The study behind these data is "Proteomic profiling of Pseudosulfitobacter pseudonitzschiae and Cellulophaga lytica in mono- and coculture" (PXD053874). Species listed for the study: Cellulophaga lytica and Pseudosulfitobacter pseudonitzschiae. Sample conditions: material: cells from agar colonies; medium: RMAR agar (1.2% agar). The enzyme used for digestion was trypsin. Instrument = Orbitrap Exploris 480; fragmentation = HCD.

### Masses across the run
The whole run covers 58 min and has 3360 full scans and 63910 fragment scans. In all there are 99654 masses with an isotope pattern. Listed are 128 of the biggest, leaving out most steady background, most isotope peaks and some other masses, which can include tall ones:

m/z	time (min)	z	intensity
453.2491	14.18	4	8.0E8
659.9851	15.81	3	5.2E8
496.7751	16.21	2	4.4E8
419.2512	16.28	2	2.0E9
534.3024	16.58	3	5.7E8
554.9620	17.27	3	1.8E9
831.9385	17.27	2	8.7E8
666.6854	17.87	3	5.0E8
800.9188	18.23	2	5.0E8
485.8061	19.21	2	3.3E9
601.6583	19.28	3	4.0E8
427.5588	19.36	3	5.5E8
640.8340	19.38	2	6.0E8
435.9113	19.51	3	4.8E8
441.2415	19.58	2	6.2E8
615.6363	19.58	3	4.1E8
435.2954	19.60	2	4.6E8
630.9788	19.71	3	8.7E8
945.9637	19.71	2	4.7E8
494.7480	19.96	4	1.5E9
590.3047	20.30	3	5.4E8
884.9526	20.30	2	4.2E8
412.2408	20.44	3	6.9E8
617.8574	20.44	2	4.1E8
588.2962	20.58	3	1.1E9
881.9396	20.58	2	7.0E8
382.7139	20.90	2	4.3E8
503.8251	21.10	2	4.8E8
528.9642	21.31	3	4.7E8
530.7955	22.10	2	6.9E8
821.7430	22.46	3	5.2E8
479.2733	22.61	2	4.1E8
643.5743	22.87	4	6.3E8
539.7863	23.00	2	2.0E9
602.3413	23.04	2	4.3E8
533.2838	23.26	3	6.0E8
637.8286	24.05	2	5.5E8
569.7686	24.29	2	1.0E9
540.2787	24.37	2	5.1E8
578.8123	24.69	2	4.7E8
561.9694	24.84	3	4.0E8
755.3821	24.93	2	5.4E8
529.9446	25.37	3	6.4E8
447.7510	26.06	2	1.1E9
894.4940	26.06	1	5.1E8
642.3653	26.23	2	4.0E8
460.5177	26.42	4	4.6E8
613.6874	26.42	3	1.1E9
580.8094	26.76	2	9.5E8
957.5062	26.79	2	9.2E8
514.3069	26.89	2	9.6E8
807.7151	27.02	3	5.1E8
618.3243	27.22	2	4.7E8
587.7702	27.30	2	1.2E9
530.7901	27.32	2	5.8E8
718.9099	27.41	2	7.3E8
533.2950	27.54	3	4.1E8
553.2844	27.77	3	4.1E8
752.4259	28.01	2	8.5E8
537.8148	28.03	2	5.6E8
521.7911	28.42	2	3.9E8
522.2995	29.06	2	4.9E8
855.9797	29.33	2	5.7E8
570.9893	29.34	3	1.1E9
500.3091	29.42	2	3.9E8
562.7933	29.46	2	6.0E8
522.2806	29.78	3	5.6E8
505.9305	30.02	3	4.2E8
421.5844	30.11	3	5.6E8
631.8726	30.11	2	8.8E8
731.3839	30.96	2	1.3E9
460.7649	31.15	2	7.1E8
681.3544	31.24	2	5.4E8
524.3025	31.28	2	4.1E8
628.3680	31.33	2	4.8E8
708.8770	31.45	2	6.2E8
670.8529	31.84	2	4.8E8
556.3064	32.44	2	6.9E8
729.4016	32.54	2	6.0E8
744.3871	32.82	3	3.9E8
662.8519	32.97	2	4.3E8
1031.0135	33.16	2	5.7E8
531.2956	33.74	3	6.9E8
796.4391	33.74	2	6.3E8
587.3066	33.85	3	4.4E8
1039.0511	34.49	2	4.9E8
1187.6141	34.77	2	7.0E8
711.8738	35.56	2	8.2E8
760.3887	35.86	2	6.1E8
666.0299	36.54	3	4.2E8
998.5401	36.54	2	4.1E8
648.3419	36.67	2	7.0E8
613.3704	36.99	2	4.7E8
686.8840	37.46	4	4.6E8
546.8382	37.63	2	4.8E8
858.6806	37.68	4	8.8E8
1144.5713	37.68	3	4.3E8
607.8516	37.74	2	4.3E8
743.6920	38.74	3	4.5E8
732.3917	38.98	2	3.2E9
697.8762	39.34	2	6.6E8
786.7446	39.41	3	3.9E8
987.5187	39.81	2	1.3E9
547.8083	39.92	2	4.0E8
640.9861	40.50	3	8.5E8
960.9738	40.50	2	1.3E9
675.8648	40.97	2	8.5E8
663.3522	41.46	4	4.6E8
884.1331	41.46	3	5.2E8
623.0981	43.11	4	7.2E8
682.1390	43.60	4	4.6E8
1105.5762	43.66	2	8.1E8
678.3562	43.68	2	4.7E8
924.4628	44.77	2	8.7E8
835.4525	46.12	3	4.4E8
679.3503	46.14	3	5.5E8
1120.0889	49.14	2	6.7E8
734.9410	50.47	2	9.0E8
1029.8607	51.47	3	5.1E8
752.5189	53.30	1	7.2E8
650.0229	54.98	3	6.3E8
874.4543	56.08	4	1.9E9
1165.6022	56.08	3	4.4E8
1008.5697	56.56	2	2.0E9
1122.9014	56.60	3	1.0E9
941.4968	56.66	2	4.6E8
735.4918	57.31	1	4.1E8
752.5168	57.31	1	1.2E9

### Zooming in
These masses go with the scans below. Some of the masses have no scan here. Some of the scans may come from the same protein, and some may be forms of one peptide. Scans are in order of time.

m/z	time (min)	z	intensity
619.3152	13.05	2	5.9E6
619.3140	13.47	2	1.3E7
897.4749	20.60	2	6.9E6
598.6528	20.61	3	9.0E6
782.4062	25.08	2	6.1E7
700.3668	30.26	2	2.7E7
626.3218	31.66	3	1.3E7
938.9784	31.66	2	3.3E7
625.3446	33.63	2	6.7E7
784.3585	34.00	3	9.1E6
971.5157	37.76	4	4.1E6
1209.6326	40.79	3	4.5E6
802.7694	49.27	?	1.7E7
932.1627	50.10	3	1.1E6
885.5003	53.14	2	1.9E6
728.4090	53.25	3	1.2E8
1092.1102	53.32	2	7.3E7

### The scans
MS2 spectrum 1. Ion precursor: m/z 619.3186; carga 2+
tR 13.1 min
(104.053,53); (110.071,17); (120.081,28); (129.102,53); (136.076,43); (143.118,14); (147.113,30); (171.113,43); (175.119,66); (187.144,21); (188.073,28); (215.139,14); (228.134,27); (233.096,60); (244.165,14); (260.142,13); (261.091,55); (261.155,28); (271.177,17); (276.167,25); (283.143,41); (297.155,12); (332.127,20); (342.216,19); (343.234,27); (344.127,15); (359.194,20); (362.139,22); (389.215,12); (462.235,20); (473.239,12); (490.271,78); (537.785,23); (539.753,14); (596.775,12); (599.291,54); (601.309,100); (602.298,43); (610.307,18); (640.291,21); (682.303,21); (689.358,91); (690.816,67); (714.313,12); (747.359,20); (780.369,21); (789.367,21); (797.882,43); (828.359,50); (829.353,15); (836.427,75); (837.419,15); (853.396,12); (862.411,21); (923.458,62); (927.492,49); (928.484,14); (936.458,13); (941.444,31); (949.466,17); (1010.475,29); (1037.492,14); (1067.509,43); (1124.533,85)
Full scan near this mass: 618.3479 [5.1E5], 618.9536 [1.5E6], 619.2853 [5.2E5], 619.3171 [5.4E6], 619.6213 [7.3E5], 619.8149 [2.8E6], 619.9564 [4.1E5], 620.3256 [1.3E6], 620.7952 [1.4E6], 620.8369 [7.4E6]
Rank 1: LGGSSFAQTQNK
Confidence in the match: 90%
Protein: Phosphoribosylformylglycinamidine synthase (purL, F0RIM6)
Assigned peaks:
(104.053,53) "unknown"; (110.071,17) "unknown"; (120.081,28) "imm. F"; (129.102,53) "y1-H2O"; (136.076,43) "unknown"; (143.118,14) "a2"; (147.113,30) "y1"; (171.113,43) "b2"; (175.119,66) "unknown"; (187.144,21) "unknown"; (188.073,28) "unknown"; (215.139,14) "unknown"; (228.134,27) "b3"; (233.096,60) "unknown"; (244.165,14) "unknown"; (260.142,13) "unknown"; (261.091,55) "unknown"; (261.155,28) "y2"; (271.177,17) "unknown"; (276.167,25) "unknown"; (283.143,41) "unknown"; (297.155,12) "b4-H2O"; (332.127,20) "unknown"; (342.216,19) "unknown"; (343.234,27) "unknown"; (344.127,15) "unknown"; (359.194,20) "unknown"; (362.139,22) "unknown"; (389.215,12) "y3"; (462.235,20) "y8^2"; (473.239,12) "y4-NH3"; (490.271,78) "unknown"; (537.785,23) "unknown"; (539.753,14) "unknown"; (596.775,12) "unknown"; (599.291,54) "unknown"; (601.309,100) "unknown"; (602.298,43) "b7-H2O"; (610.307,18) "parent-H2O^2"; (640.291,21) "unknown"; (682.303,21) "unknown"; (689.358,91) "y6"; (690.816,67) "unknown"; (714.313,12) "unknown"; (747.359,20) "unknown"; (780.369,21) "unknown"; (789.367,21) "unknown"; (797.882,43) "unknown"; (828.359,50) "unknown"; (829.353,15) "unknown"; (836.427,75) "y7"; (837.419,15) "unknown"; (853.396,12) "unknown"; (862.411,21) "unknown"; (923.458,62) "y8"; (927.492,49) "unknown"; (928.484,14) "unknown"; (936.458,13) "unknown"; (941.444,31) "unknown"; (949.466,17) "unknown"; (1010.475,29) "unknown"; (1037.492,14) "unknown"; (1067.509,43) "y10"; (1124.533,85) "y11"

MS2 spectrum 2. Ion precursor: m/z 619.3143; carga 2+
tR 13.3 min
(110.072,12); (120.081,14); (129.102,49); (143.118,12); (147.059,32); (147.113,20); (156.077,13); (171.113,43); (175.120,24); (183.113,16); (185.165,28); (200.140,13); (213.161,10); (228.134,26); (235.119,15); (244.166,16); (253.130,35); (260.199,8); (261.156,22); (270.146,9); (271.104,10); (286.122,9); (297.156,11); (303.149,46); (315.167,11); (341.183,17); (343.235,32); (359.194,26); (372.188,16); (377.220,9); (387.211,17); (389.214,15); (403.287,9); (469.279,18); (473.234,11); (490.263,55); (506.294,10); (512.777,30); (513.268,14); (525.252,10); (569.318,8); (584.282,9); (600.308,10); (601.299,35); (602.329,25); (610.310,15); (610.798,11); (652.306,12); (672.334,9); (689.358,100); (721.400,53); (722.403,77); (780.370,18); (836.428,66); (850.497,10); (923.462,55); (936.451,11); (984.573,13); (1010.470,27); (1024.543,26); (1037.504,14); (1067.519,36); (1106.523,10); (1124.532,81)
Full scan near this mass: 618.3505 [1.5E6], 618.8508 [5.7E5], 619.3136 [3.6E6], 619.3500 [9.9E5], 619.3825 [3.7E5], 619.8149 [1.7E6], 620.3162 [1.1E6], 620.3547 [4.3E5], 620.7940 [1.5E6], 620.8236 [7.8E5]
The same precursor as scan 1 and at about the same time. Recurring here: that scan's y1, y2, y3, y6, y7, y8, y10 and y11.
Rank 1: LGGSSFAQTQNK
Confidence in the match: 99%
Protein: Phosphoribosylformylglycinamidine synthase (purL, F0RIM6)
Assigned peaks:
(110.072,12) "unknown"; (120.081,14) "imm. F"; (129.102,49) "y1-H2O"; (143.118,12) "a2"; (147.059,32) "unknown"; (147.113,20) "y1"; (156.077,13) "unknown"; (171.113,43) "b2"; (175.120,24) "unknown"; (183.113,16) "unknown"; (185.165,28) "unknown"; (200.140,13) "a3"; (213.161,10) "unknown"; (228.134,26) "b3"; (235.119,15) "unknown"; (244.166,16) "unknown"; (253.130,35) "unknown"; (260.199,8) "unknown"; (261.156,22) "y2"; (270.146,9) "unknown"; (271.104,10) "unknown"; (286.122,9) "unknown"; (297.156,11) "b4-H2O"; (303.149,46) "unknown"; (315.167,11) "b4"; (341.183,17) "unknown"; (343.235,32) "unknown"; (359.194,26) "unknown"; (372.188,16) "y3-NH3"; (377.220,9) "unknown"; (387.211,17) "unknown"; (389.214,15) "y3"; (403.287,9) "unknown"; (469.279,18) "unknown"; (473.234,11) "y4-NH3"; (490.263,55) "y4"; (506.294,10) "unknown"; (512.777,30) "unknown"; (513.268,14) "unknown"; (525.252,10) "y10-H2O^2"; (569.318,8) "unknown"; (584.282,9) "unknown"; (600.308,10) "y5-H2O"; (601.299,35) "y5-NH3"; (602.329,25) "unknown"; (610.310,15) "parent-H2O^2"; (610.798,11) "parent-NH3^2"; (652.306,12) "unknown"; (672.334,9) "y6-NH3"; (689.358,100) "y6"; (721.400,53) "unknown"; (722.403,77) "unknown"; (780.370,18) "unknown"; (836.428,66) "y7"; (850.497,10) "unknown"; (923.462,55) "y8"; (936.451,11) "unknown"; (984.573,13) "unknown"; (1010.470,27) "unknown"; (1024.543,26) "unknown"; (1037.504,14) "unknown"; (1067.519,36) "y10"; (1106.523,10) "y11-H2O"; (1124.532,81) "y11"

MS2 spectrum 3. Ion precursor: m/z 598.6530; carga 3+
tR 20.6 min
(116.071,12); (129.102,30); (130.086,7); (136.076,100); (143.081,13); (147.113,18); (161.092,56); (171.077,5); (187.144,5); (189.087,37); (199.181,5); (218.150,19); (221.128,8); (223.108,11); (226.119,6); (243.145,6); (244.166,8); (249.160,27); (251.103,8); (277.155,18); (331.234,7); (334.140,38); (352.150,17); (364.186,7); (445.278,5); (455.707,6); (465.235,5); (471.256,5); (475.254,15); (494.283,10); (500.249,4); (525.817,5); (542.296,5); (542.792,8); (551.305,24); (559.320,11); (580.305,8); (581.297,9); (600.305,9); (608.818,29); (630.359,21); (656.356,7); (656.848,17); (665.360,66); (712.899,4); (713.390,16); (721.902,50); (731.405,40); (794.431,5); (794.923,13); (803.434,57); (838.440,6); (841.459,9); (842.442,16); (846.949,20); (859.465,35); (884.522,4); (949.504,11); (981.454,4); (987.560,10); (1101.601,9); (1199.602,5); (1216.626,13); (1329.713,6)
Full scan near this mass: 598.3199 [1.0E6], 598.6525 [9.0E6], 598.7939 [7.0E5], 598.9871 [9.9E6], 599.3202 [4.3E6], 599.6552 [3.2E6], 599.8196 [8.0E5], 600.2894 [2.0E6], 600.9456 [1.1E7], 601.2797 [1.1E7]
Rank 1: TSYLLDNKQTANNLAK
Confidence in the match: 99%
Protein: Phosphoribosylformylglycinamidine synthase (purL, F0RIM6)
Assigned peaks:
(116.071,12) "unknown"; (129.102,30) "y1-H2O"; (130.086,7) "y1-NH3"; (136.076,100) "imm. Y"; (143.081,13) "unknown"; (147.113,18) "y1"; (161.092,56) "a2"; (171.077,5) "b2-H2O"; (187.144,5) "unknown"; (189.087,37) "b2"; (199.181,5) "unknown"; (218.150,19) "y2"; (221.128,8) "unknown"; (223.108,11) "internal SY-CO"; (226.119,6) "unknown"; (243.145,6) "internal NK"; (244.166,8) "unknown"; (249.160,27) "internal YL-CO"; (251.103,8) "internal SY"; (277.155,18) "internal YL"; (331.234,7) "y3"; (334.140,38) "b3-H2O"; (352.150,17) "b3"; (364.186,7) "internal SYL"; (445.278,5) "y4"; (455.707,6) "unknown"; (465.235,5) "b4"; (471.256,5) "internal LDNK"; (475.254,15) "unknown"; (494.283,10) "y9^2"; (500.249,4) "unknown"; (525.817,5) "unknown"; (542.296,5) "y5-NH3"; (542.792,8) "y10-NH3^2"; (551.305,24) "y10^2"; (559.320,11) "y5"; (580.305,8) "unknown"; (581.297,9) "unknown"; (600.305,9) "y11-NH3^2"; (608.818,29) "y11^2"; (630.359,21) "y6"; (656.356,7) "y12-H2O^2"; (656.848,17) "y12-NH3^2"; (665.360,66) "y12^2"; (712.899,4) "y13-H2O^2"; (713.390,16) "y7-H2O"; (721.902,50) "y13^2"; (731.405,40) "y7"; (794.431,5) "y14-H2O^2"; (794.923,13) "y14-NH3^2"; (803.434,57) "y14^2"; (838.440,6) "y15-NH3^2"; (841.459,9) "y8-H2O"; (842.442,16) "y8-NH3"; (846.949,20) "y15^2"; (859.465,35) "y8"; (884.522,4) "unknown"; (949.504,11) "unknown"; (981.454,4) "unknown"; (987.560,10) "y9"; (1101.601,9) "y10"; (1199.602,5) "y11-NH3"; (1216.626,13) "y11"; (1329.713,6) "y12"

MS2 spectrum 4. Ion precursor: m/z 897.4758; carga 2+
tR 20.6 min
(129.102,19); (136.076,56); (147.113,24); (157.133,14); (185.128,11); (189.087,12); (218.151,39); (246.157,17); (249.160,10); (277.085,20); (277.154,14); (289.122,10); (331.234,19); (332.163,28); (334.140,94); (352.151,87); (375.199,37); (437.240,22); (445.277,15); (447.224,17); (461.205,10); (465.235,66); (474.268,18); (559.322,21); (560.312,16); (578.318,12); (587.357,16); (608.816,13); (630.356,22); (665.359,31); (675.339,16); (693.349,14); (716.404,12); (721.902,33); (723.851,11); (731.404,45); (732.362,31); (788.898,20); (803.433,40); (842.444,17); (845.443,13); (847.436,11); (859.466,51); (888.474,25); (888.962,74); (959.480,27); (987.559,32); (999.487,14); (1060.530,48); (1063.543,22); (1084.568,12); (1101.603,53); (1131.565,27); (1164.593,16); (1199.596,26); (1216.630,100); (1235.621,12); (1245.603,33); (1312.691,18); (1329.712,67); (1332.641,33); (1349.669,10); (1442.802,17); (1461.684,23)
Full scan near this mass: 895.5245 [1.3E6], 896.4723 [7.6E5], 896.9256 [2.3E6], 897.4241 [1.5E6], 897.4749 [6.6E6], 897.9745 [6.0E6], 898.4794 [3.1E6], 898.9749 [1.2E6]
Same neutral mass as scan 3, at another charge and at about the same time. Shared peaks include that scan's y9, y10, y11, y11^2, y12, y12^2, y13^2 and y14^2.
Rank 1: TSYLLDNKQTANNLAK
Confidence in the match: 99%
Protein: Phosphoribosylformylglycinamidine synthase (purL, F0RIM6)
Assigned peaks:
(129.102,19) "y1-H2O"; (136.076,56) "imm. Y"; (147.113,24) "y1"; (157.133,14) "internal LA-CO"; (185.128,11) "internal LA"; (189.087,12) "b2"; (218.151,39) "y2"; (246.157,17) "unknown"; (249.160,10) "internal YL-CO"; (277.085,20) "unknown"; (277.154,14) "internal YL"; (289.122,10) "unknown"; (331.234,19) "y3"; (332.163,28) "unknown"; (334.140,94) "b3-H2O"; (352.151,87) "b3"; (375.199,37) "unknown"; (437.240,22) "a4"; (445.277,15) "y4"; (447.224,17) "b4-H2O"; (461.205,10) "unknown"; (465.235,66) "b4"; (474.268,18) "unknown"; (559.322,21) "y5"; (560.312,16) "b5-H2O"; (578.318,12) "b5"; (587.357,16) "unknown"; (608.816,13) "y11^2"; (630.356,22) "y6"; (665.359,31) "y12^2"; (675.339,16) "b12^2"; (693.349,14) "b6"; (716.404,12) "unknown"; (721.902,33) "y13^2"; (723.851,11) "b13-NH3^2"; (731.404,45) "y7"; (732.362,31) "b13^2"; (788.898,20) "b14^2"; (803.433,40) "y14^2"; (842.444,17) "y8-NH3"; (845.443,13) "unknown"; (847.436,11) "unknown"; (859.466,51) "y8"; (888.474,25) "parent-H2O^2"; (888.962,74) "parent-NH3^2"; (959.480,27) "unknown"; (987.559,32) "y9"; (999.487,14) "unknown"; (1060.530,48) "unknown"; (1063.543,22) "b9"; (1084.568,12) "y10-NH3"; (1101.603,53) "y10"; (1131.565,27) "unknown"; (1164.593,16) "b10"; (1199.596,26) "y11-NH3"; (1216.630,100) "y11"; (1235.621,12) "b11"; (1245.603,33) "unknown"; (1312.691,18) "y12-NH3"; (1329.712,67) "y12"; (1332.641,33) "b12-NH3"; (1349.669,10) "b12"; (1442.802,17) "y13"; (1461.684,23) "unknown"

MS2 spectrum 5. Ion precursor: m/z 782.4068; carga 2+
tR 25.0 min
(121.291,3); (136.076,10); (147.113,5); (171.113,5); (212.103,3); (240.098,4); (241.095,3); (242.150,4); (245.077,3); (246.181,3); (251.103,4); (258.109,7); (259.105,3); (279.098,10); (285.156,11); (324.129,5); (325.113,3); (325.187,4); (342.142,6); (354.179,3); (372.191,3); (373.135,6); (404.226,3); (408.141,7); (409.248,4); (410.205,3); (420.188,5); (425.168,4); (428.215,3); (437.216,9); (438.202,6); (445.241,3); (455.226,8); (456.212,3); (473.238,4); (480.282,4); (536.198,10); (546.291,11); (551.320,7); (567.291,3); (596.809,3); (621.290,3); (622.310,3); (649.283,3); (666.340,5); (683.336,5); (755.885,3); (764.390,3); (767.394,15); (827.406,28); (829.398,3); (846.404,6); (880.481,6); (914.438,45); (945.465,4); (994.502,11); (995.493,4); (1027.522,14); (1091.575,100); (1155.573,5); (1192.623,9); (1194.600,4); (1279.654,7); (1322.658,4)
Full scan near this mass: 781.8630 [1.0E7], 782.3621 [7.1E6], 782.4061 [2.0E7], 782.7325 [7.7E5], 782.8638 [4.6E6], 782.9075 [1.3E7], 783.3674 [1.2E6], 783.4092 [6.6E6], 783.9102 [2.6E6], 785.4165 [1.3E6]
Rank 1: IGNSTPNITDAAYVK
Confidence in the match: 99%
Protein: Phosphoribosylformylglycinamidine synthase (purL, F0RIM6)
Assigned peaks:
(121.291,3) "unknown"; (136.076,10) "imm. Y"; (147.113,5) "y1"; (171.113,5) "b2"; (212.103,3) "internal PN"; (240.098,4) "unknown"; (241.095,3) "internal GNS-H2O"; (242.150,4) "unknown"; (245.077,3) "unknown"; (246.181,3) "y2"; (251.103,4) "unknown"; (258.109,7) "internal DAA"; (259.105,3) "internal GNS"; (279.098,10) "unknown"; (285.156,11) "b3"; (324.129,5) "unknown"; (325.113,3) "unknown"; (325.187,4) "internal PNI"; (342.142,6) "unknown"; (354.179,3) "b4-H2O"; (372.191,3) "b4"; (373.135,6) "unknown"; (404.226,3) "unknown"; (408.141,7) "unknown"; (409.248,4) "y3"; (410.205,3) "unknown"; (420.188,5) "unknown"; (425.168,4) "unknown"; (428.215,3) "unknown"; (437.216,9) "unknown"; (438.202,6) "unknown"; (445.241,3) "a5"; (455.226,8) "b5-H2O"; (456.212,3) "b5-NH3"; (473.238,4) "b5"; (480.282,4) "y4"; (536.198,10) "unknown"; (546.291,11) "y10^2"; (551.320,7) "y5"; (567.291,3) "unknown"; (596.809,3) "y11^2"; (621.290,3) "unknown"; (622.310,3) "unknown"; (649.283,3) "unknown"; (666.340,5) "y6"; (683.336,5) "unknown"; (755.885,3) "unknown"; (764.390,3) "unknown"; (767.394,15) "y7"; (827.406,28) "unknown"; (829.398,3) "unknown"; (846.404,6) "unknown"; (880.481,6) "y8"; (914.438,45) "unknown"; (945.465,4) "unknown"; (994.502,11) "unknown"; (995.493,4) "unknown"; (1027.522,14) "unknown"; (1091.575,100) "y10"; (1155.573,5) "b12"; (1192.623,9) "y11"; (1194.600,4) "unknown"; (1279.654,7) "y12"; (1322.658,4) "unknown"
Probable co-eluting peptide: YDEQISPYYAASR (2+), giving b2 279.098, y4 404.226, b3 408.141, b4 536.198, y5 567.291, b5 649.283, y7 827.406, y8 914.438, y9 1027.522

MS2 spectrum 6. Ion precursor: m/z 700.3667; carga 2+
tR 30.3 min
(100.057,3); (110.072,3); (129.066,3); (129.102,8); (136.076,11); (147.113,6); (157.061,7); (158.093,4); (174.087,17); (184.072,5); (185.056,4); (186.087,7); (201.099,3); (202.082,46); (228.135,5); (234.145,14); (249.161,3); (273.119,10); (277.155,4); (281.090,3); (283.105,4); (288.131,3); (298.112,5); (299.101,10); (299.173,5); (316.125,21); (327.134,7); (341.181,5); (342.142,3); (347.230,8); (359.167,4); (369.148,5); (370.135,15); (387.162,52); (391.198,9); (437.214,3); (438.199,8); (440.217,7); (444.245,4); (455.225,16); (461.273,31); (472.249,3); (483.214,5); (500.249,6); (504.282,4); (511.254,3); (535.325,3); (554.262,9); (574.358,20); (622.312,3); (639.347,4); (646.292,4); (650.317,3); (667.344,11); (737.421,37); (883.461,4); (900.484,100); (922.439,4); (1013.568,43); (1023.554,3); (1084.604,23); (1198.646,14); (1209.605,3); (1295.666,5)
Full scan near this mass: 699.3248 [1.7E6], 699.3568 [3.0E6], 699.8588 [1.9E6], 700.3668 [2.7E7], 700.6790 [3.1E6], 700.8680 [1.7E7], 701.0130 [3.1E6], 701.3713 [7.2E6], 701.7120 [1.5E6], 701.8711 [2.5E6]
Rank 1: NSNAIYYINLSK
Confidence in the match: 99%
Protein: Phosphoribosylformylglycinamidine synthase (purL, F0RIM6)
Assigned peaks:
(100.057,3) "unknown"; (110.072,3) "unknown"; (129.066,3) "unknown"; (129.102,8) "y1-H2O"; (136.076,11) "imm. Y"; (147.113,6) "y1"; (157.061,7) "unknown"; (158.093,4) "internal NA-CO"; (174.087,17) "a2"; (184.072,5) "b2-H2O"; (185.056,4) "b2-NH3"; (186.087,7) "internal NA"; (201.099,3) "unknown"; (202.082,46) "b2"; (228.135,5) "internal IN"; (234.145,14) "y2"; (249.161,3) "internal IY-CO"; (273.119,10) "internal SNA"; (277.155,4) "internal IY"; (281.090,3) "unknown"; (283.105,4) "unknown"; (288.131,3) "a3"; (298.112,5) "b3-H2O"; (299.101,10) "b3-NH3"; (299.173,5) "internal NAI"; (316.125,21) "b3"; (327.134,7) "internal YY"; (341.181,5) "unknown"; (342.142,3) "unknown"; (347.230,8) "y3"; (359.167,4) "a4"; (369.148,5) "b4-H2O"; (370.135,15) "b4-NH3"; (387.162,52) "b4"; (391.198,9) "internal YIN"; (437.214,3) "unknown"; (438.199,8) "unknown"; (440.217,7) "internal IYY"; (444.245,4) "y4-NH3"; (455.225,16) "unknown"; (461.273,31) "y4"; (472.249,3) "a5"; (483.214,5) "unknown"; (500.249,6) "b5"; (504.282,4) "internal YINL"; (511.254,3) "internal AIYY"; (535.325,3) "unknown"; (554.262,9) "internal YYIN"; (574.358,20) "y5"; (622.312,3) "unknown"; (639.347,4) "unknown"; (646.292,4) "unknown"; (650.317,3) "unknown"; (667.344,11) "unknown"; (737.421,37) "y6"; (883.461,4) "y7-NH3"; (900.484,100) "y7"; (922.439,4) "b8-NH3"; (1013.568,43) "y8"; (1023.554,3) "unknown"; (1084.604,23) "y9"; (1198.646,14) "y10"; (1209.605,3) "unknown"; (1295.666,5) "unknown"

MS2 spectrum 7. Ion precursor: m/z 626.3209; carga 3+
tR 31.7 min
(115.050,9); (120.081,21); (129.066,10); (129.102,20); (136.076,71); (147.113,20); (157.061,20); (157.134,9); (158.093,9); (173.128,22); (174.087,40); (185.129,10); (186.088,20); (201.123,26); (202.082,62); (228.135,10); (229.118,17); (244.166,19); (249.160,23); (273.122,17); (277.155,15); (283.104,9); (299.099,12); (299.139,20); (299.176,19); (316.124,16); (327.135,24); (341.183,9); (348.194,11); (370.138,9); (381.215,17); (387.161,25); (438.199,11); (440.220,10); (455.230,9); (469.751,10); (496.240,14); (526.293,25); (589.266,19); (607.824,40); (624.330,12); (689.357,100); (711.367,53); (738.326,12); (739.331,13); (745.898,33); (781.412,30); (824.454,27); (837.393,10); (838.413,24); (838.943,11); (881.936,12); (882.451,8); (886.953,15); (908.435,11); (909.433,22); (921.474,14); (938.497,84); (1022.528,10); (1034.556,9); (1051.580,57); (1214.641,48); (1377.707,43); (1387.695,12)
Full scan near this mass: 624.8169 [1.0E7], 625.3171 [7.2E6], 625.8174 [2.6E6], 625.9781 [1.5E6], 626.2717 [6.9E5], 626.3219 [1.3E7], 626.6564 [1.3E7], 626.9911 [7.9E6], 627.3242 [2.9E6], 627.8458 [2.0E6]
Relative to scan 6, this peptide measures about 477.22 Da heavier. Recurring here: scan 6's b2, b3, b4 and y1. Shifted by that mass: that scan's y2 to 711.367 (y6 here), y3 to 824.454 (y7 here), y4 to 938.497 (y8 here), y5 to 1051.580 (y9 here), y6 to 1214.641 (y10 here).
Rank 1: NSNAIYYINLSKDSFK
Confidence in the match: 99%
Protein: Phosphoribosylformylglycinamidine synthase (purL, F0RIM6)
Assigned peaks:
(115.050,9) "unknown"; (120.081,21) "imm. F"; (129.066,10) "unknown"; (129.102,20) "y1-H2O"; (136.076,71) "imm. Y"; (147.113,20) "y1"; (157.061,20) "unknown"; (157.134,9) "internal AI-CO"; (158.093,9) "internal NA-CO"; (173.128,22) "internal LS-CO"; (174.087,40) "a2"; (185.129,10) "internal AI"; (186.088,20) "internal NA"; (201.123,26) "internal LS"; (202.082,62) "b2"; (228.135,10) "internal IN"; (229.118,17) "unknown"; (244.166,19) "unknown"; (249.160,23) "unknown"; (273.122,17) "internal SNA"; (277.155,15) "y2-NH3"; (283.104,9) "unknown"; (299.099,12) "b3-NH3"; (299.139,20) "internal YY-CO"; (299.176,19) "unknown"; (316.124,16) "b3"; (327.135,24) "internal YY"; (341.183,9) "unknown"; (348.194,11) "internal AIY"; (370.138,9) "b4-NH3"; (381.215,17) "y3"; (387.161,25) "b4"; (438.199,11) "unknown"; (440.220,10) "internal IYY"; (455.230,9) "unknown"; (469.751,10) "y8^2"; (496.240,14) "y4"; (526.293,25) "y9^2"; (589.266,19) "unknown"; (607.824,40) "y10^2"; (624.330,12) "y5"; (689.357,100) "y11^2"; (711.367,53) "y6"; (738.326,12) "unknown"; (739.331,13) "unknown"; (745.898,33) "y12^2"; (781.412,30) "y13^2"; (824.454,27) "y7"; (837.393,10) "unknown"; (838.413,24) "unknown"; (838.943,11) "unknown"; (881.936,12) "unknown"; (882.451,8) "unknown"; (886.953,15) "unknown"; (908.435,11) "unknown"; (909.433,22) "unknown"; (921.474,14) "y8-NH3"; (938.497,84) "y8"; (1022.528,10) "unknown"; (1034.556,9) "y9-NH3"; (1051.580,57) "y9"; (1214.641,48) "y10"; (1377.707,43) "y11"; (1387.695,12) "unknown"

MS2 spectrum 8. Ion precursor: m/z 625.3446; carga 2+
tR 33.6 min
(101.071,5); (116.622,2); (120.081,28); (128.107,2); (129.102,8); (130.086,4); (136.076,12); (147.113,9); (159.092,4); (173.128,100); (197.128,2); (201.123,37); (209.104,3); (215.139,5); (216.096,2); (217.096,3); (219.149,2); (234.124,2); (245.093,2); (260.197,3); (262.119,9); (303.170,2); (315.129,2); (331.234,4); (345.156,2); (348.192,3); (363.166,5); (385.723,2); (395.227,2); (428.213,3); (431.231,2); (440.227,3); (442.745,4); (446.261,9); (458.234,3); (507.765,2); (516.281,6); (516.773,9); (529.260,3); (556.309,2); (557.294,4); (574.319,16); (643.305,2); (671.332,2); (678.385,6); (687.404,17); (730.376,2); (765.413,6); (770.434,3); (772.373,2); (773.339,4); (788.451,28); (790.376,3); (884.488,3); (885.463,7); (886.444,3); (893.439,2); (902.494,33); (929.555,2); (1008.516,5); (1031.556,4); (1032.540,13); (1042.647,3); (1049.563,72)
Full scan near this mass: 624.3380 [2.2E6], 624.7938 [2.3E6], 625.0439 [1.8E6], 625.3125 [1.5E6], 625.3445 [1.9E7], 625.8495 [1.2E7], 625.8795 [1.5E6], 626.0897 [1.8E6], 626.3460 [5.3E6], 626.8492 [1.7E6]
Rank 1: TVFNTLQDAIK
Confidence in the match: 99%
Protein: Phosphoribosylformylglycinamidine synthase (purL, F0RIM6)
Assigned peaks:
(101.071,5) "imm. Q"; (116.622,2) "unknown"; (120.081,28) "imm. F"; (128.107,2) "unknown"; (129.102,8) "y1-H2O"; (130.086,4) "y1-NH3"; (136.076,12) "unknown"; (147.113,9) "y1"; (159.092,4) "unknown"; (173.128,100) "a2"; (197.128,2) "internal TL-H2O"; (201.123,37) "b2"; (209.104,3) "unknown"; (215.139,5) "internal TL"; (216.096,2) "internal NT"; (217.096,3) "unknown"; (219.149,2) "unknown"; (234.124,2) "internal FN-CO"; (245.093,2) "unknown"; (260.197,3) "y2"; (262.119,9) "internal FN"; (303.170,2) "unknown"; (315.129,2) "internal QDA"; (331.234,4) "y3"; (345.156,2) "internal FNT-H2O"; (348.192,3) "b3"; (363.166,5) "internal FNT"; (385.723,2) "y7-H2O^2"; (395.227,2) "unknown"; (428.213,3) "internal LQDA"; (431.231,2) "unknown"; (440.227,3) "unknown"; (442.745,4) "y8-H2O^2"; (446.261,9) "y4"; (458.234,3) "unknown"; (507.765,2) "unknown"; (516.281,6) "y9-H2O^2"; (516.773,9) "y9-NH3^2"; (529.260,3) "unknown"; (556.309,2) "y5-H2O"; (557.294,4) "y5-NH3"; (574.319,16) "y5"; (643.305,2) "unknown"; (671.332,2) "unknown"; (678.385,6) "unknown"; (687.404,17) "y6"; (730.376,2) "unknown"; (765.413,6) "unknown"; (770.434,3) "y7-H2O"; (772.373,2) "unknown"; (773.339,4) "unknown"; (788.451,28) "y7"; (790.376,3) "unknown"; (884.488,3) "y8-H2O"; (885.463,7) "y8-NH3"; (886.444,3) "unknown"; (893.439,2) "unknown"; (902.494,33) "y8"; (929.555,2) "unknown"; (1008.516,5) "unknown"; (1031.556,4) "y9-H2O"; (1032.540,13) "y9-NH3"; (1042.647,3) "unknown"; (1049.563,72) "y9"

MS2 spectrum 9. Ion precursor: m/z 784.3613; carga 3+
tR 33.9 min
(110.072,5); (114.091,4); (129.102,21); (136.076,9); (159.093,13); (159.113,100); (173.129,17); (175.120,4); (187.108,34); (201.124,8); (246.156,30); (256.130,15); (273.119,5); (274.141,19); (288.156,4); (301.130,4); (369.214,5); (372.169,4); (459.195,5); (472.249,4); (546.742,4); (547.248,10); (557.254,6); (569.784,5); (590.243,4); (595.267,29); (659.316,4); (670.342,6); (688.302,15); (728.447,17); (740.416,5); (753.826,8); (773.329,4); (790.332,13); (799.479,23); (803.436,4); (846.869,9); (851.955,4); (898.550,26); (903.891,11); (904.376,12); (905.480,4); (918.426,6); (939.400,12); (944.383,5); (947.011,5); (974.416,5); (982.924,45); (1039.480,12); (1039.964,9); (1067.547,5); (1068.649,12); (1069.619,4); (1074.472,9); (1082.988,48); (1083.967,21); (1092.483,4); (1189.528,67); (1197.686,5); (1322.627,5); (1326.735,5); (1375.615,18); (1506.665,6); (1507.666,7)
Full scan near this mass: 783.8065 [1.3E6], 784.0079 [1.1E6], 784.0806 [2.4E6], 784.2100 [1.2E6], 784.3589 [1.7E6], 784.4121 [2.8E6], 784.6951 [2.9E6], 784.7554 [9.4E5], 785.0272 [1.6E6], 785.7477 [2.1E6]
Rank 1: SVSLSANWMWPC[+71.0371]KNEGEDAR
Confidence in the match: 90%
Protein: Phosphoribosylformylglycinamidine synthase (purL, F0RIM6)
Assigned peaks:
(110.072,5) "unknown"; (114.091,4) "unknown"; (129.102,21) "unknown"; (136.076,9) "unknown"; (159.093,13) "imm. W"; (159.113,100) "a2"; (173.129,17) "internal SL-CO"; (175.120,4) "y1"; (187.108,34) "b2"; (201.124,8) "internal SL"; (246.156,30) "y2"; (256.130,15) "b3-H2O"; (273.119,5) "internal SAN"; (274.141,19) "b3"; (288.156,4) "internal SLS"; (301.130,4) "internal NW"; (369.214,5) "b4-H2O"; (372.169,4) "internal ANW"; (459.195,5) "unknown"; (472.249,4) "unknown"; (546.742,4) "y9^2"; (547.248,10) "y5"; (557.254,6) "unknown"; (569.784,5) "unknown"; (590.243,4) "unknown"; (595.267,29) "y10^2"; (659.316,4) "unknown"; (670.342,6) "unknown"; (688.302,15) "y11^2"; (728.447,17) "unknown"; (740.416,5) "unknown"; (753.826,8) "y12^2"; (773.329,4) "unknown"; (790.332,13) "y7"; (799.479,23) "unknown"; (803.436,4) "unknown"; (846.869,9) "y13^2"; (851.955,4) "unknown"; (898.550,26) "unknown"; (903.891,11) "y14^2"; (904.376,12) "unknown"; (905.480,4) "unknown"; (918.426,6) "y8"; (939.400,12) "y15^2"; (944.383,5) "unknown"; (947.011,5) "unknown"; (974.416,5) "y16-NH3^2"; (982.924,45) "y16^2"; (1039.480,12) "y17^2"; (1039.964,9) "unknown"; (1067.547,5) "unknown"; (1068.649,12) "unknown"; (1069.619,4) "unknown"; (1074.472,9) "y9-H2O"; (1082.988,48) "y18^2"; (1083.967,21) "unknown"; (1092.483,4) "y9"; (1189.528,67) "y10"; (1197.686,5) "unknown"; (1322.627,5) "unknown"; (1326.735,5) "unknown"; (1375.615,18) "y11"; (1506.665,6) "y12"; (1507.666,7) "y12 13C"

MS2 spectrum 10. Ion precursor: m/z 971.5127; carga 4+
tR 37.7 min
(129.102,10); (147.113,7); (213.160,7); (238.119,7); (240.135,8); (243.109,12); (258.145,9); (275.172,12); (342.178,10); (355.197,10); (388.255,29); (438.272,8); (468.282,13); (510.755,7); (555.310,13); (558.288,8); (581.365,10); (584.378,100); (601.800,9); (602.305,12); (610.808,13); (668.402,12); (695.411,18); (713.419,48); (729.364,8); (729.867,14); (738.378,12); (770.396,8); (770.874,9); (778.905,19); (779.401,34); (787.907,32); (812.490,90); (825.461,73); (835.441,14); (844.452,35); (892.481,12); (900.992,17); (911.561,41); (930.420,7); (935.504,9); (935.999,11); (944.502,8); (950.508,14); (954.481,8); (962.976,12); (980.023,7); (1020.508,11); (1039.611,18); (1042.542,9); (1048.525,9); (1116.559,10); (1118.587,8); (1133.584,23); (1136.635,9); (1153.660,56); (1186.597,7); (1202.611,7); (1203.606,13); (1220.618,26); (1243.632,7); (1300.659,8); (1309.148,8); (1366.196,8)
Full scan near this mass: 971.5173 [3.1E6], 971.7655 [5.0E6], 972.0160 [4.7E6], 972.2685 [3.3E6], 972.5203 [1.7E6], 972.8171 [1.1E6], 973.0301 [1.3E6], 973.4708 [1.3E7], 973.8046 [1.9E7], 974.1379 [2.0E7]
Rank 1: QKYKDEEVISPGTVIISAAANC[+71.0371]NNINQVVEPVLQK
Confidence in the match: 90%
Protein: Phosphoribosylformylglycinamidine synthase (purL, F0RIM6)
Assigned peaks:
(129.102,10) "y1-H2O"; (147.113,7) "y1"; (213.160,7) "internal VI"; (238.119,7) "unknown"; (240.135,8) "b2-NH3"; (243.109,12) "internal NQ"; (258.145,9) "y2-NH3"; (275.172,12) "y2"; (342.178,10) "internal NNI"; (355.197,10) "internal ISPG"; (388.255,29) "y3"; (438.272,8) "internal PVLQ"; (468.282,13) "internal PGTVI"; (510.755,7) "b8^2"; (555.310,13) "unknown"; (558.288,8) "b9-H2O^2"; (581.365,10) "internal PGTVII"; (584.378,100) "y5"; (601.800,9) "b10-H2O^2"; (602.305,12) "b10-NH3^2"; (610.808,13) "b10^2"; (668.402,12) "unknown"; (695.411,18) "y6-H2O"; (713.419,48) "y6"; (729.364,8) "b13-H2O^2"; (729.867,14) "b13-NH3^2"; (738.378,12) "b13^2"; (770.396,8) "unknown"; (770.874,9) "unknown"; (778.905,19) "b14-H2O^2"; (779.401,34) "b14-NH3^2"; (787.907,32) "b14^2"; (812.490,90) "y7"; (825.461,73) "unknown"; (835.441,14) "b15-H2O^2"; (844.452,35) "b15^2"; (892.481,12) "b16-NH3^2"; (900.992,17) "b16^2"; (911.561,41) "y8"; (930.420,7) "unknown"; (935.504,9) "b17-H2O^2"; (935.999,11) "b17-NH3^2"; (944.502,8) "b17^2"; (950.508,14) "unknown"; (954.481,8) "y17-NH3^2"; (962.976,12) "unknown"; (980.023,7) "b18^2"; (1020.508,11) "b8"; (1039.611,18) "y9"; (1042.542,9) "b20-NH3^2"; (1048.525,9) "unknown"; (1116.559,10) "b9-NH3"; (1118.587,8) "unknown"; (1133.584,23) "b9"; (1136.635,9) "y10-NH3"; (1153.660,56) "y10"; (1186.597,7) "b22-NH3^2"; (1202.611,7) "b10-H2O"; (1203.606,13) "unknown"; (1220.618,26) "b10"; (1243.632,7) "unknown"; (1300.659,8) "unknown"; (1309.148,8) "b24^2"; (1366.196,8) "unknown"

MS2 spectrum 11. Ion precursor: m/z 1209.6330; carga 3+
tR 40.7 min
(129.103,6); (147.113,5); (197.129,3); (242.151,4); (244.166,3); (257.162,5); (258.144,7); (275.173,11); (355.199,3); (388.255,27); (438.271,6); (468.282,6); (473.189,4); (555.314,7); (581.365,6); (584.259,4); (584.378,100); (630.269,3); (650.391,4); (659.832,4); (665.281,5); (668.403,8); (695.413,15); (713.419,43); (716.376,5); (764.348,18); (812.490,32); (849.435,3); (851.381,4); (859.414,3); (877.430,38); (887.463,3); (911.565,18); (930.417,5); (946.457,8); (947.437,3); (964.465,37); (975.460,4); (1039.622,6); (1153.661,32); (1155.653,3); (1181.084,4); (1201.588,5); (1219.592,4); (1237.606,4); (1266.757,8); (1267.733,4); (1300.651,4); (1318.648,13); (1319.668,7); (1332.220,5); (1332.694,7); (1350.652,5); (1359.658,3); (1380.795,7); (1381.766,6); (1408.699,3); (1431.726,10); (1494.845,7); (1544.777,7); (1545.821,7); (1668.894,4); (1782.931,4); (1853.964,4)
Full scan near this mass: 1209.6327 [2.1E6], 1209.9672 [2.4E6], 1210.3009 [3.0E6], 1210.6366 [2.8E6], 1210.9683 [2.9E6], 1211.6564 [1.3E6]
Relative to scan 10, this peptide measures about 256.14 Da lighter. The peaks in common include scan 10's y2, y3, y5, y6, y7, y8, y9 and y10. Moved by the same mass, divided by the ion's charge: that scan's b8 to 764.348 (b6 here), b9 to 877.430 (b7 here), b10 to 964.465 (b8 here), b14^2 to 659.832 (b12^2 here), b15^2 to 716.376 (b13^2 here).
Rank 1: YKDEEVISPGTVIISAAANC[+71.0371]NNINQVVEPVLQK
Confidence in the match: 90%
Protein: Phosphoribosylformylglycinamidine synthase (purL, F0RIM6)
Assigned peaks:
(129.103,6) "y1-H2O"; (147.113,5) "y1"; (197.129,3) "internal PV"; (242.151,4) "internal LQ"; (244.166,3) "y4^2"; (257.162,5) "y2-H2O"; (258.144,7) "y2-NH3"; (275.173,11) "y2"; (355.199,3) "internal ISPG"; (388.255,27) "y3"; (438.271,6) "internal PVLQ"; (468.282,6) "internal PGTVI"; (473.189,4) "internal DEEV"; (555.314,7) "unknown"; (581.365,6) "internal PGTVII"; (584.259,4) "unknown"; (584.378,100) "y5"; (630.269,3) "unknown"; (650.391,4) "unknown"; (659.832,4) "b12^2"; (665.281,5) "b5"; (668.403,8) "unknown"; (695.413,15) "y6-H2O"; (713.419,43) "y6"; (716.376,5) "b13^2"; (764.348,18) "b6"; (812.490,32) "y7"; (849.435,3) "a7"; (851.381,4) "unknown"; (859.414,3) "b7-H2O"; (877.430,38) "b7"; (887.463,3) "b17^2"; (911.565,18) "y8"; (930.417,5) "unknown"; (946.457,8) "b8-H2O"; (947.437,3) "b8-NH3"; (964.465,37) "b8"; (975.460,4) "unknown"; (1039.622,6) "y9"; (1153.661,32) "y10"; (1155.653,3) "unknown"; (1181.084,4) "b22^2"; (1201.588,5) "b11-H2O"; (1219.592,4) "b11"; (1237.606,4) "b23^2"; (1266.757,8) "y11"; (1267.733,4) "unknown"; (1300.651,4) "b12-H2O"; (1318.648,13) "b12"; (1319.668,7) "unknown"; (1332.220,5) "y25^2"; (1332.694,7) "unknown"; (1350.652,5) "unknown"; (1359.658,3) "unknown"; (1380.795,7) "y12"; (1381.766,6) "unknown"; (1408.699,3) "unknown"; (1431.726,10) "b13"; (1494.845,7) "y13"; (1544.777,7) "unknown"; (1545.821,7) "unknown"; (1668.894,4) "y14"; (1782.931,4) "y15"; (1853.964,4) "y16"

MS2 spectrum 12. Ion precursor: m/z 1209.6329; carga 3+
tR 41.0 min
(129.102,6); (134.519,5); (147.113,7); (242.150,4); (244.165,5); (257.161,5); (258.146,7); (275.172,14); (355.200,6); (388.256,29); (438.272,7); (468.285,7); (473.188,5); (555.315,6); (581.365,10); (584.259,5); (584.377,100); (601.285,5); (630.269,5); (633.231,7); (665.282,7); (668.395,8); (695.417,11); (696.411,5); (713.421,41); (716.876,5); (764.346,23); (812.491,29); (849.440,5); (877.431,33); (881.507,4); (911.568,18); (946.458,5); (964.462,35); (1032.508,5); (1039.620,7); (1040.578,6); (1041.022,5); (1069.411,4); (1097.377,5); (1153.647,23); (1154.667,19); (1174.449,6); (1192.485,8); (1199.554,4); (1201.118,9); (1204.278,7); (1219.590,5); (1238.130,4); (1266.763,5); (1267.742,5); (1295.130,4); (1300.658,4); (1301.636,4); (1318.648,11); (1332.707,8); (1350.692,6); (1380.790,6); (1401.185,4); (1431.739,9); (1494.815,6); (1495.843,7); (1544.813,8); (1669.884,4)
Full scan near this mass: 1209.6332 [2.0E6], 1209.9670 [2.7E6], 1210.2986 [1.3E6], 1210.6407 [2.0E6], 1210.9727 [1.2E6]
The same precursor as scan 11 and at about the same time. Recurring here: that scan's y6, y7, y8, y9, y10, y11, y12 and y13.
Rank 1: YKDEEVISPGTVIISAAANC[+71.0371]NNINQVVEPVLQK
Confidence in the match: 90%
Protein: Phosphoribosylformylglycinamidine synthase (purL, F0RIM6)
Assigned peaks:
(129.102,6) "y1-H2O"; (134.519,5) "unknown"; (147.113,7) "y1"; (242.150,4) "internal LQ"; (244.165,5) "y4^2"; (257.161,5) "y2-H2O"; (258.146,7) "y2-NH3"; (275.172,14) "y2"; (355.200,6) "internal ISPG"; (388.256,29) "y3"; (438.272,7) "internal PVLQ"; (468.285,7) "internal PGTVI"; (473.188,5) "internal DEEV"; (555.315,6) "unknown"; (581.365,10) "internal PGTVII"; (584.259,5) "unknown"; (584.377,100) "y5"; (601.285,5) "b11-H2O^2"; (630.269,5) "unknown"; (633.231,7) "unknown"; (665.282,7) "b5"; (668.395,8) "unknown"; (695.417,11) "y6-H2O"; (696.411,5) "unknown"; (713.421,41) "y6"; (716.876,5) "unknown"; (764.346,23) "b6"; (812.491,29) "y7"; (849.440,5) "a7"; (877.431,33) "b7"; (881.507,4) "unknown"; (911.568,18) "y8"; (946.458,5) "b8-H2O"; (964.462,35) "b8"; (1032.508,5) "unknown"; (1039.620,7) "y9"; (1040.578,6) "unknown"; (1041.022,5) "unknown"; (1069.411,4) "unknown"; (1097.377,5) "unknown"; (1153.647,23) "y10"; (1154.667,19) "unknown"; (1174.449,6) "unknown"; (1192.485,8) "unknown"; (1199.554,4) "unknown"; (1201.118,9) "unknown"; (1204.278,7) "unknown"; (1219.590,5) "b11"; (1238.130,4) "unknown"; (1266.763,5) "y11"; (1267.742,5) "unknown"; (1295.130,4) "unknown"; (1300.658,4) "b12-H2O"; (1301.636,4) "b12-NH3"; (1318.648,11) "b12"; (1332.707,8) "unknown"; (1350.692,6) "unknown"; (1380.790,6) "y12"; (1401.185,4) "unknown"; (1431.739,9) "b13"; (1494.815,6) "y13"; (1495.843,7) "unknown"; (1544.813,8) "b14"; (1669.884,4) "unknown"

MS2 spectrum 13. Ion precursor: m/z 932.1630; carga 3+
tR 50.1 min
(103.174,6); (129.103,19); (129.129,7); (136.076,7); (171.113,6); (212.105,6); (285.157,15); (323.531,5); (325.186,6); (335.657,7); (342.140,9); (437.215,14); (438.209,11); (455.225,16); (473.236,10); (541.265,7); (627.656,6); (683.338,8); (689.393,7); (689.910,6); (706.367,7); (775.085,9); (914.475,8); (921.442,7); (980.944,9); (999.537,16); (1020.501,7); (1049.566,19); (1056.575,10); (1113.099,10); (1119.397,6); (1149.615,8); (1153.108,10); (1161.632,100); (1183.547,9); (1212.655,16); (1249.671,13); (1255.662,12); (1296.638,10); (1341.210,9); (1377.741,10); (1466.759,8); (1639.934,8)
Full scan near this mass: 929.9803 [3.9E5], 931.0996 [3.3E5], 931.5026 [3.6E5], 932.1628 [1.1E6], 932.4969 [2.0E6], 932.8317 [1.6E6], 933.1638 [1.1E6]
Compared with scan 5, the neutral mass is about 1230.67 Da heavier. Recurring here: that scan's b2, b3 and b5. Shifted by that mass, divided by the ion's charge: that scan's y3 to 1639.934 (y14 here), y10^2 to 1161.632 (y21^2 here).
Rank 1: IGNSTPNITDAAYVKTVFNTLQDAIK
Confidence in the match: 90%
Protein: Phosphoribosylformylglycinamidine synthase (purL, F0RIM6)
Assigned peaks:
(103.174,6) "unknown"; (129.103,19) "y1-H2O"; (129.129,7) "unknown"; (136.076,7) "imm. Y"; (171.113,6) "b2"; (212.105,6) "internal PN"; (285.157,15) "b3"; (323.531,5) "unknown"; (325.186,6) "internal PNI"; (335.657,7) "unknown"; (342.140,9) "unknown"; (437.215,14) "unknown"; (438.209,11) "unknown"; (455.225,16) "b5-H2O"; (473.236,10) "b5"; (541.265,7) "internal PNITD"; (627.656,6) "unknown"; (683.338,8) "unknown"; (689.393,7) "y12^2"; (689.910,6) "unknown"; (706.367,7) "unknown"; (775.085,9) "unknown"; (914.475,8) "unknown"; (921.442,7) "unknown"; (980.944,9) "unknown"; (999.537,16) "y18^2"; (1020.501,7) "unknown"; (1049.566,19) "y9"; (1056.575,10) "unknown"; (1113.099,10) "y20^2"; (1119.397,6) "unknown"; (1149.615,8) "unknown"; (1153.108,10) "y21-NH3^2"; (1161.632,100) "y21^2"; (1183.547,9) "unknown"; (1212.655,16) "unknown"; (1249.671,13) "y11"; (1255.662,12) "y23^2"; (1296.638,10) "unknown"; (1341.210,9) "y25^2"; (1377.741,10) "unknown"; (1466.759,8) "unknown"; (1639.934,8) "y14"

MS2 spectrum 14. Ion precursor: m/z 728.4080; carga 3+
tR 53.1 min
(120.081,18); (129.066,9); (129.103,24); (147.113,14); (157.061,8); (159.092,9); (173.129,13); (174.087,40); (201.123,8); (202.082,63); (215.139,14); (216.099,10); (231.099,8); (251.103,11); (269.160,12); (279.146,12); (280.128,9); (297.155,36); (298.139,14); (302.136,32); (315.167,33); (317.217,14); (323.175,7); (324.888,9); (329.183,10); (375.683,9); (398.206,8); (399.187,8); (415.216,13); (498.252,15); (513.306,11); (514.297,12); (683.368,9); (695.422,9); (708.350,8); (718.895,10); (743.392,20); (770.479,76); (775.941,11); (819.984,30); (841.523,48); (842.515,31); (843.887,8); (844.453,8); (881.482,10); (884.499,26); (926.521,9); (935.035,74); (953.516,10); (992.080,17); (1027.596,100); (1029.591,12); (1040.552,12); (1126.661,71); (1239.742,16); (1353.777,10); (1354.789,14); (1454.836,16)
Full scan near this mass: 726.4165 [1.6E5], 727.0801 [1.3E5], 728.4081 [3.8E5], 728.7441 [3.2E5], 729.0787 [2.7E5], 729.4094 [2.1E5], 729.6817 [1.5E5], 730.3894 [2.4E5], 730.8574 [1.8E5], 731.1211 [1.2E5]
Rank 1: NSITEALTNIVWAPLKDGLK
Confidence in the match: 99%
Protein: Phosphoribosylformylglycinamidine synthase (purL, F0RIM6)
Assigned peaks:
(120.081,18) "unknown"; (129.066,9) "unknown"; (129.103,24) "y1-H2O"; (147.113,14) "y1"; (157.061,8) "unknown"; (159.092,9) "imm. W"; (173.129,13) "internal SI-CO"; (174.087,40) "a2"; (201.123,8) "internal SI"; (202.082,63) "b2"; (215.139,14) "internal IT"; (216.099,10) "internal TN"; (231.099,8) "internal TE"; (251.103,11) "unknown"; (269.160,12) "unknown"; (279.146,12) "unknown"; (280.128,9) "unknown"; (297.155,36) "b3-H2O"; (298.139,14) "b3-NH3"; (302.136,32) "internal TEA"; (315.167,33) "b3"; (317.217,14) "y3"; (323.175,7) "unknown"; (324.888,9) "unknown"; (329.183,10) "internal LTN"; (375.683,9) "unknown"; (398.206,8) "b4-H2O"; (399.187,8) "b4-NH3"; (415.216,13) "y4-NH3"; (498.252,15) "unknown"; (513.306,11) "unknown"; (514.297,12) "y9^2"; (683.368,9) "unknown"; (695.422,9) "unknown"; (708.350,8) "unknown"; (718.895,10) "unknown"; (743.392,20) "unknown"; (770.479,76) "y7"; (775.941,11) "y14-NH3^2"; (819.984,30) "y15^2"; (841.523,48) "y8"; (842.515,31) "unknown"; (843.887,8) "unknown"; (844.453,8) "unknown"; (881.482,10) "unknown"; (884.499,26) "y16^2"; (926.521,9) "y17-NH3^2"; (935.035,74) "y17^2"; (953.516,10) "b18-H2O^2"; (992.080,17) "unknown"; (1027.596,100) "y9"; (1029.591,12) "unknown"; (1040.552,12) "unknown"; (1126.661,71) "y10"; (1239.742,16) "y11"; (1353.777,10) "y12"; (1354.789,14) "y12 13C"; (1454.836,16) "y13"

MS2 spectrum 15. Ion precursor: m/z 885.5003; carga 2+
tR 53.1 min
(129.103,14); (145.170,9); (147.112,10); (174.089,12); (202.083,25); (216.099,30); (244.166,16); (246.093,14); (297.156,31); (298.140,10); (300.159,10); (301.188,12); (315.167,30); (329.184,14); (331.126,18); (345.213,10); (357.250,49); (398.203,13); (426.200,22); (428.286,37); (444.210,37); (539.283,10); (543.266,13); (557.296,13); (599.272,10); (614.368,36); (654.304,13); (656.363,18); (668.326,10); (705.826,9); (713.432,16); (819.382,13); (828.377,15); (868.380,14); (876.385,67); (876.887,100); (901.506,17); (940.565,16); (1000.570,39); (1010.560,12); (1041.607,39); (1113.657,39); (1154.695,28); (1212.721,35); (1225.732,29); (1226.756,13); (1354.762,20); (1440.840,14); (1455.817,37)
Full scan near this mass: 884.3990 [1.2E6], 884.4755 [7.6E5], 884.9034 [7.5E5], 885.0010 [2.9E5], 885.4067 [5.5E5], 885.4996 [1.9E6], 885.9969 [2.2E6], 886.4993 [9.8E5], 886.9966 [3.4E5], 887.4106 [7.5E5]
Against scan 14, the neutral mass is about 413.22 Da lighter. The peaks in common include that scan's b2, b3 and y1. Moved by the same mass: that scan's y9 to 614.368 (y5 here), y10 to 713.432 (y6 here), y12 to 940.565 (y8 here), y13 to 1041.607 (y9 here).
Rank 1: NSITEALTNIVWAPLK
Confidence in the match: 99%
Protein: Phosphoribosylformylglycinamidine synthase (purL, F0RIM6)
Assigned peaks:
(129.103,14) "y1-H2O"; (145.170,9) "unknown"; (147.112,10) "y1"; (174.089,12) "a2"; (202.083,25) "b2"; (216.099,30) "unknown"; (244.166,16) "unknown"; (246.093,14) "unknown"; (297.156,31) "b3-H2O"; (298.140,10) "b3-NH3"; (300.159,10) "unknown"; (301.188,12) "unknown"; (315.167,30) "b3"; (329.184,14) "unknown"; (331.126,18) "unknown"; (345.213,10) "unknown"; (357.250,49) "y3"; (398.203,13) "b4-H2O"; (426.200,22) "unknown"; (428.286,37) "y4"; (444.210,37) "unknown"; (539.283,10) "unknown"; (543.266,13) "unknown"; (557.296,13) "unknown"; (599.272,10) "b6-NH3"; (614.368,36) "y5"; (654.304,13) "unknown"; (656.363,18) "unknown"; (668.326,10) "unknown"; (705.826,9) "unknown"; (713.432,16) "y6"; (819.382,13) "unknown"; (828.377,15) "unknown"; (868.380,14) "unknown"; (876.385,67) "unknown"; (876.887,100) "unknown"; (901.506,17) "unknown"; (940.565,16) "y8"; (1000.570,39) "unknown"; (1010.560,12) "unknown"; (1041.607,39) "y9"; (1113.657,39) "unknown"; (1154.695,28) "y10"; (1212.721,35) "unknown"; (1225.732,29) "y11"; (1226.756,13) "unknown"; (1354.762,20) "y12"; (1440.840,14) "unknown"; (1455.817,37) "y13"
Probable co-eluting peptide: SGAIDIVIVDSVAALTPK (2+), giving b3 216.099, y2 244.166, b4 329.184, y3 345.213, b5 444.210, b6 557.296, b7 656.363, y10 1000.570, y11 1113.657, y12 1212.721, y14 1440.840

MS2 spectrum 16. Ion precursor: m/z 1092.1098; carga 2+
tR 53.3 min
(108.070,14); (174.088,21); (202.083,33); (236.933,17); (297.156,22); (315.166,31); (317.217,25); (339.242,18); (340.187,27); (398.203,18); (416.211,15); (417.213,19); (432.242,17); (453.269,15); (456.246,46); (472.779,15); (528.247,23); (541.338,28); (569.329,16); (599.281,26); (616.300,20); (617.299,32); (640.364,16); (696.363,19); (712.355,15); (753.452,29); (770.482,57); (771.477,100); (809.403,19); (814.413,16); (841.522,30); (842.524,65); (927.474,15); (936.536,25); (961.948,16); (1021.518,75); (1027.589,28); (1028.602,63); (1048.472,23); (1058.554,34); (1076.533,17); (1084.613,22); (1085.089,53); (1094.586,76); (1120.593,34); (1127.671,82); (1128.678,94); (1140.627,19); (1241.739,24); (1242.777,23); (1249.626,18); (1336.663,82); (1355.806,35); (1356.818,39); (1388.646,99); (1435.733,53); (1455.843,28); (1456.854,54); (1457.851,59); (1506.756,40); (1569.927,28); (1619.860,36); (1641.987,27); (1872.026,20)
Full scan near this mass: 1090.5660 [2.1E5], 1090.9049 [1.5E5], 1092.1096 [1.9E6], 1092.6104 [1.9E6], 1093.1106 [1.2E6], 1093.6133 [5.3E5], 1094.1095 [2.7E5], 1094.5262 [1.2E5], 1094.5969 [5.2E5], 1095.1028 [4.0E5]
The same neutral mass as scan 14, in a different charge state and at about the same time. The peaks in common include that scan's b2, b3, y3, y7, y8 and y9.
Rank 1: NSITEALTNIVWAPLKDGLK
Confidence in the match: 90%
Protein: Phosphoribosylformylglycinamidine synthase (purL, F0RIM6)
Assigned peaks:
(108.070,14) "unknown"; (174.088,21) "a2"; (202.083,33) "b2"; (236.933,17) "unknown"; (297.156,22) "b3-H2O"; (315.166,31) "b3"; (317.217,25) "y3"; (339.242,18) "unknown"; (340.187,27) "unknown"; (398.203,18) "b4-H2O"; (416.211,15) "b4"; (417.213,19) "unknown"; (432.242,17) "y4"; (453.269,15) "unknown"; (456.246,46) "unknown"; (472.779,15) "unknown"; (528.247,23) "unknown"; (541.338,28) "unknown"; (569.329,16) "unknown"; (599.281,26) "unknown"; (616.300,20) "b6"; (617.299,32) "unknown"; (640.364,16) "unknown"; (696.363,19) "unknown"; (712.355,15) "b7-NH3"; (753.452,29) "y7-NH3"; (770.482,57) "y7"; (771.477,100) "unknown"; (809.403,19) "unknown"; (814.413,16) "unknown"; (841.522,30) "y8"; (842.524,65) "unknown"; (927.474,15) "unknown"; (936.536,25) "unknown"; (961.948,16) "unknown"; (1021.518,75) "unknown"; (1027.589,28) "y9"; (1028.602,63) "unknown"; (1048.472,23) "unknown"; (1058.554,34) "unknown"; (1076.533,17) "unknown"; (1084.613,22) "unknown"; (1085.089,53) "unknown"; (1094.586,76) "unknown"; (1120.593,34) "unknown"; (1127.671,82) "unknown"; (1128.678,94) "unknown"; (1140.627,19) "unknown"; (1241.739,24) "unknown"; (1242.777,23) "unknown"; (1249.626,18) "unknown"; (1336.663,82) "unknown"; (1355.806,35) "unknown"; (1356.818,39) "unknown"; (1388.646,99) "unknown"; (1435.733,53) "unknown"; (1455.843,28) "unknown"; (1456.854,54) "unknown"; (1457.851,59) "unknown"; (1506.756,40) "unknown"; (1569.927,28) "unknown"; (1619.860,36) "unknown"; (1641.987,27) "unknown"; (1872.026,20) "unknown"

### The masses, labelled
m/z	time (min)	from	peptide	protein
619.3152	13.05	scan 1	LGGSSFAQTQNK	purL
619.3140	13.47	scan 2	LGGSSFAQTQNK	purL
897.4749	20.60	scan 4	TSYLLDNKQTANNLAK	purL
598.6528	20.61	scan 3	TSYLLDNKQTANNLAK	purL
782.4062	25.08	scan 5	IGNSTPNITDAAYVK	purL
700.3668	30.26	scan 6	NSNAIYYINLSK	purL
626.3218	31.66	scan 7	NSNAIYYINLSKDSFK	purL
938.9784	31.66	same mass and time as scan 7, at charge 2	NSNAIYYINLSKDSFK	purL
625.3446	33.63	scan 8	TVFNTLQDAIK	purL
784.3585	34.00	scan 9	SVSLSANWMWPC[+71.0371]KNEGEDAR	purL
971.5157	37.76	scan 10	QKYKDEEVISPGTVIISAAANC[+71.0371]NNINQVVEPVLQK	purL
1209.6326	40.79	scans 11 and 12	YKDEEVISPGTVIISAAANC[+71.0371]NNINQVVEPVLQK	purL
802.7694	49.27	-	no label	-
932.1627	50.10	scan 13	IGNSTPNITDAAYVKTVFNTLQDAIK	purL
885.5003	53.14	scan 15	NSITEALTNIVWAPLK	purL
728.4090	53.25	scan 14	NSITEALTNIVWAPLKDGLK	purL
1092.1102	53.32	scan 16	NSITEALTNIVWAPLKDGLK	purL

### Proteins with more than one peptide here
- Scans 1, 2, 3, 4, 5, 6, 7, 8, 9, 10, 11, 12, 13, 14, 15 and 16: 12 peptides of Phosphoribosylformylglycinamidine synthase (purL, F0RIM6). These scans cover residues 672-711, 741-829 and 937-952 of its 1231 residues.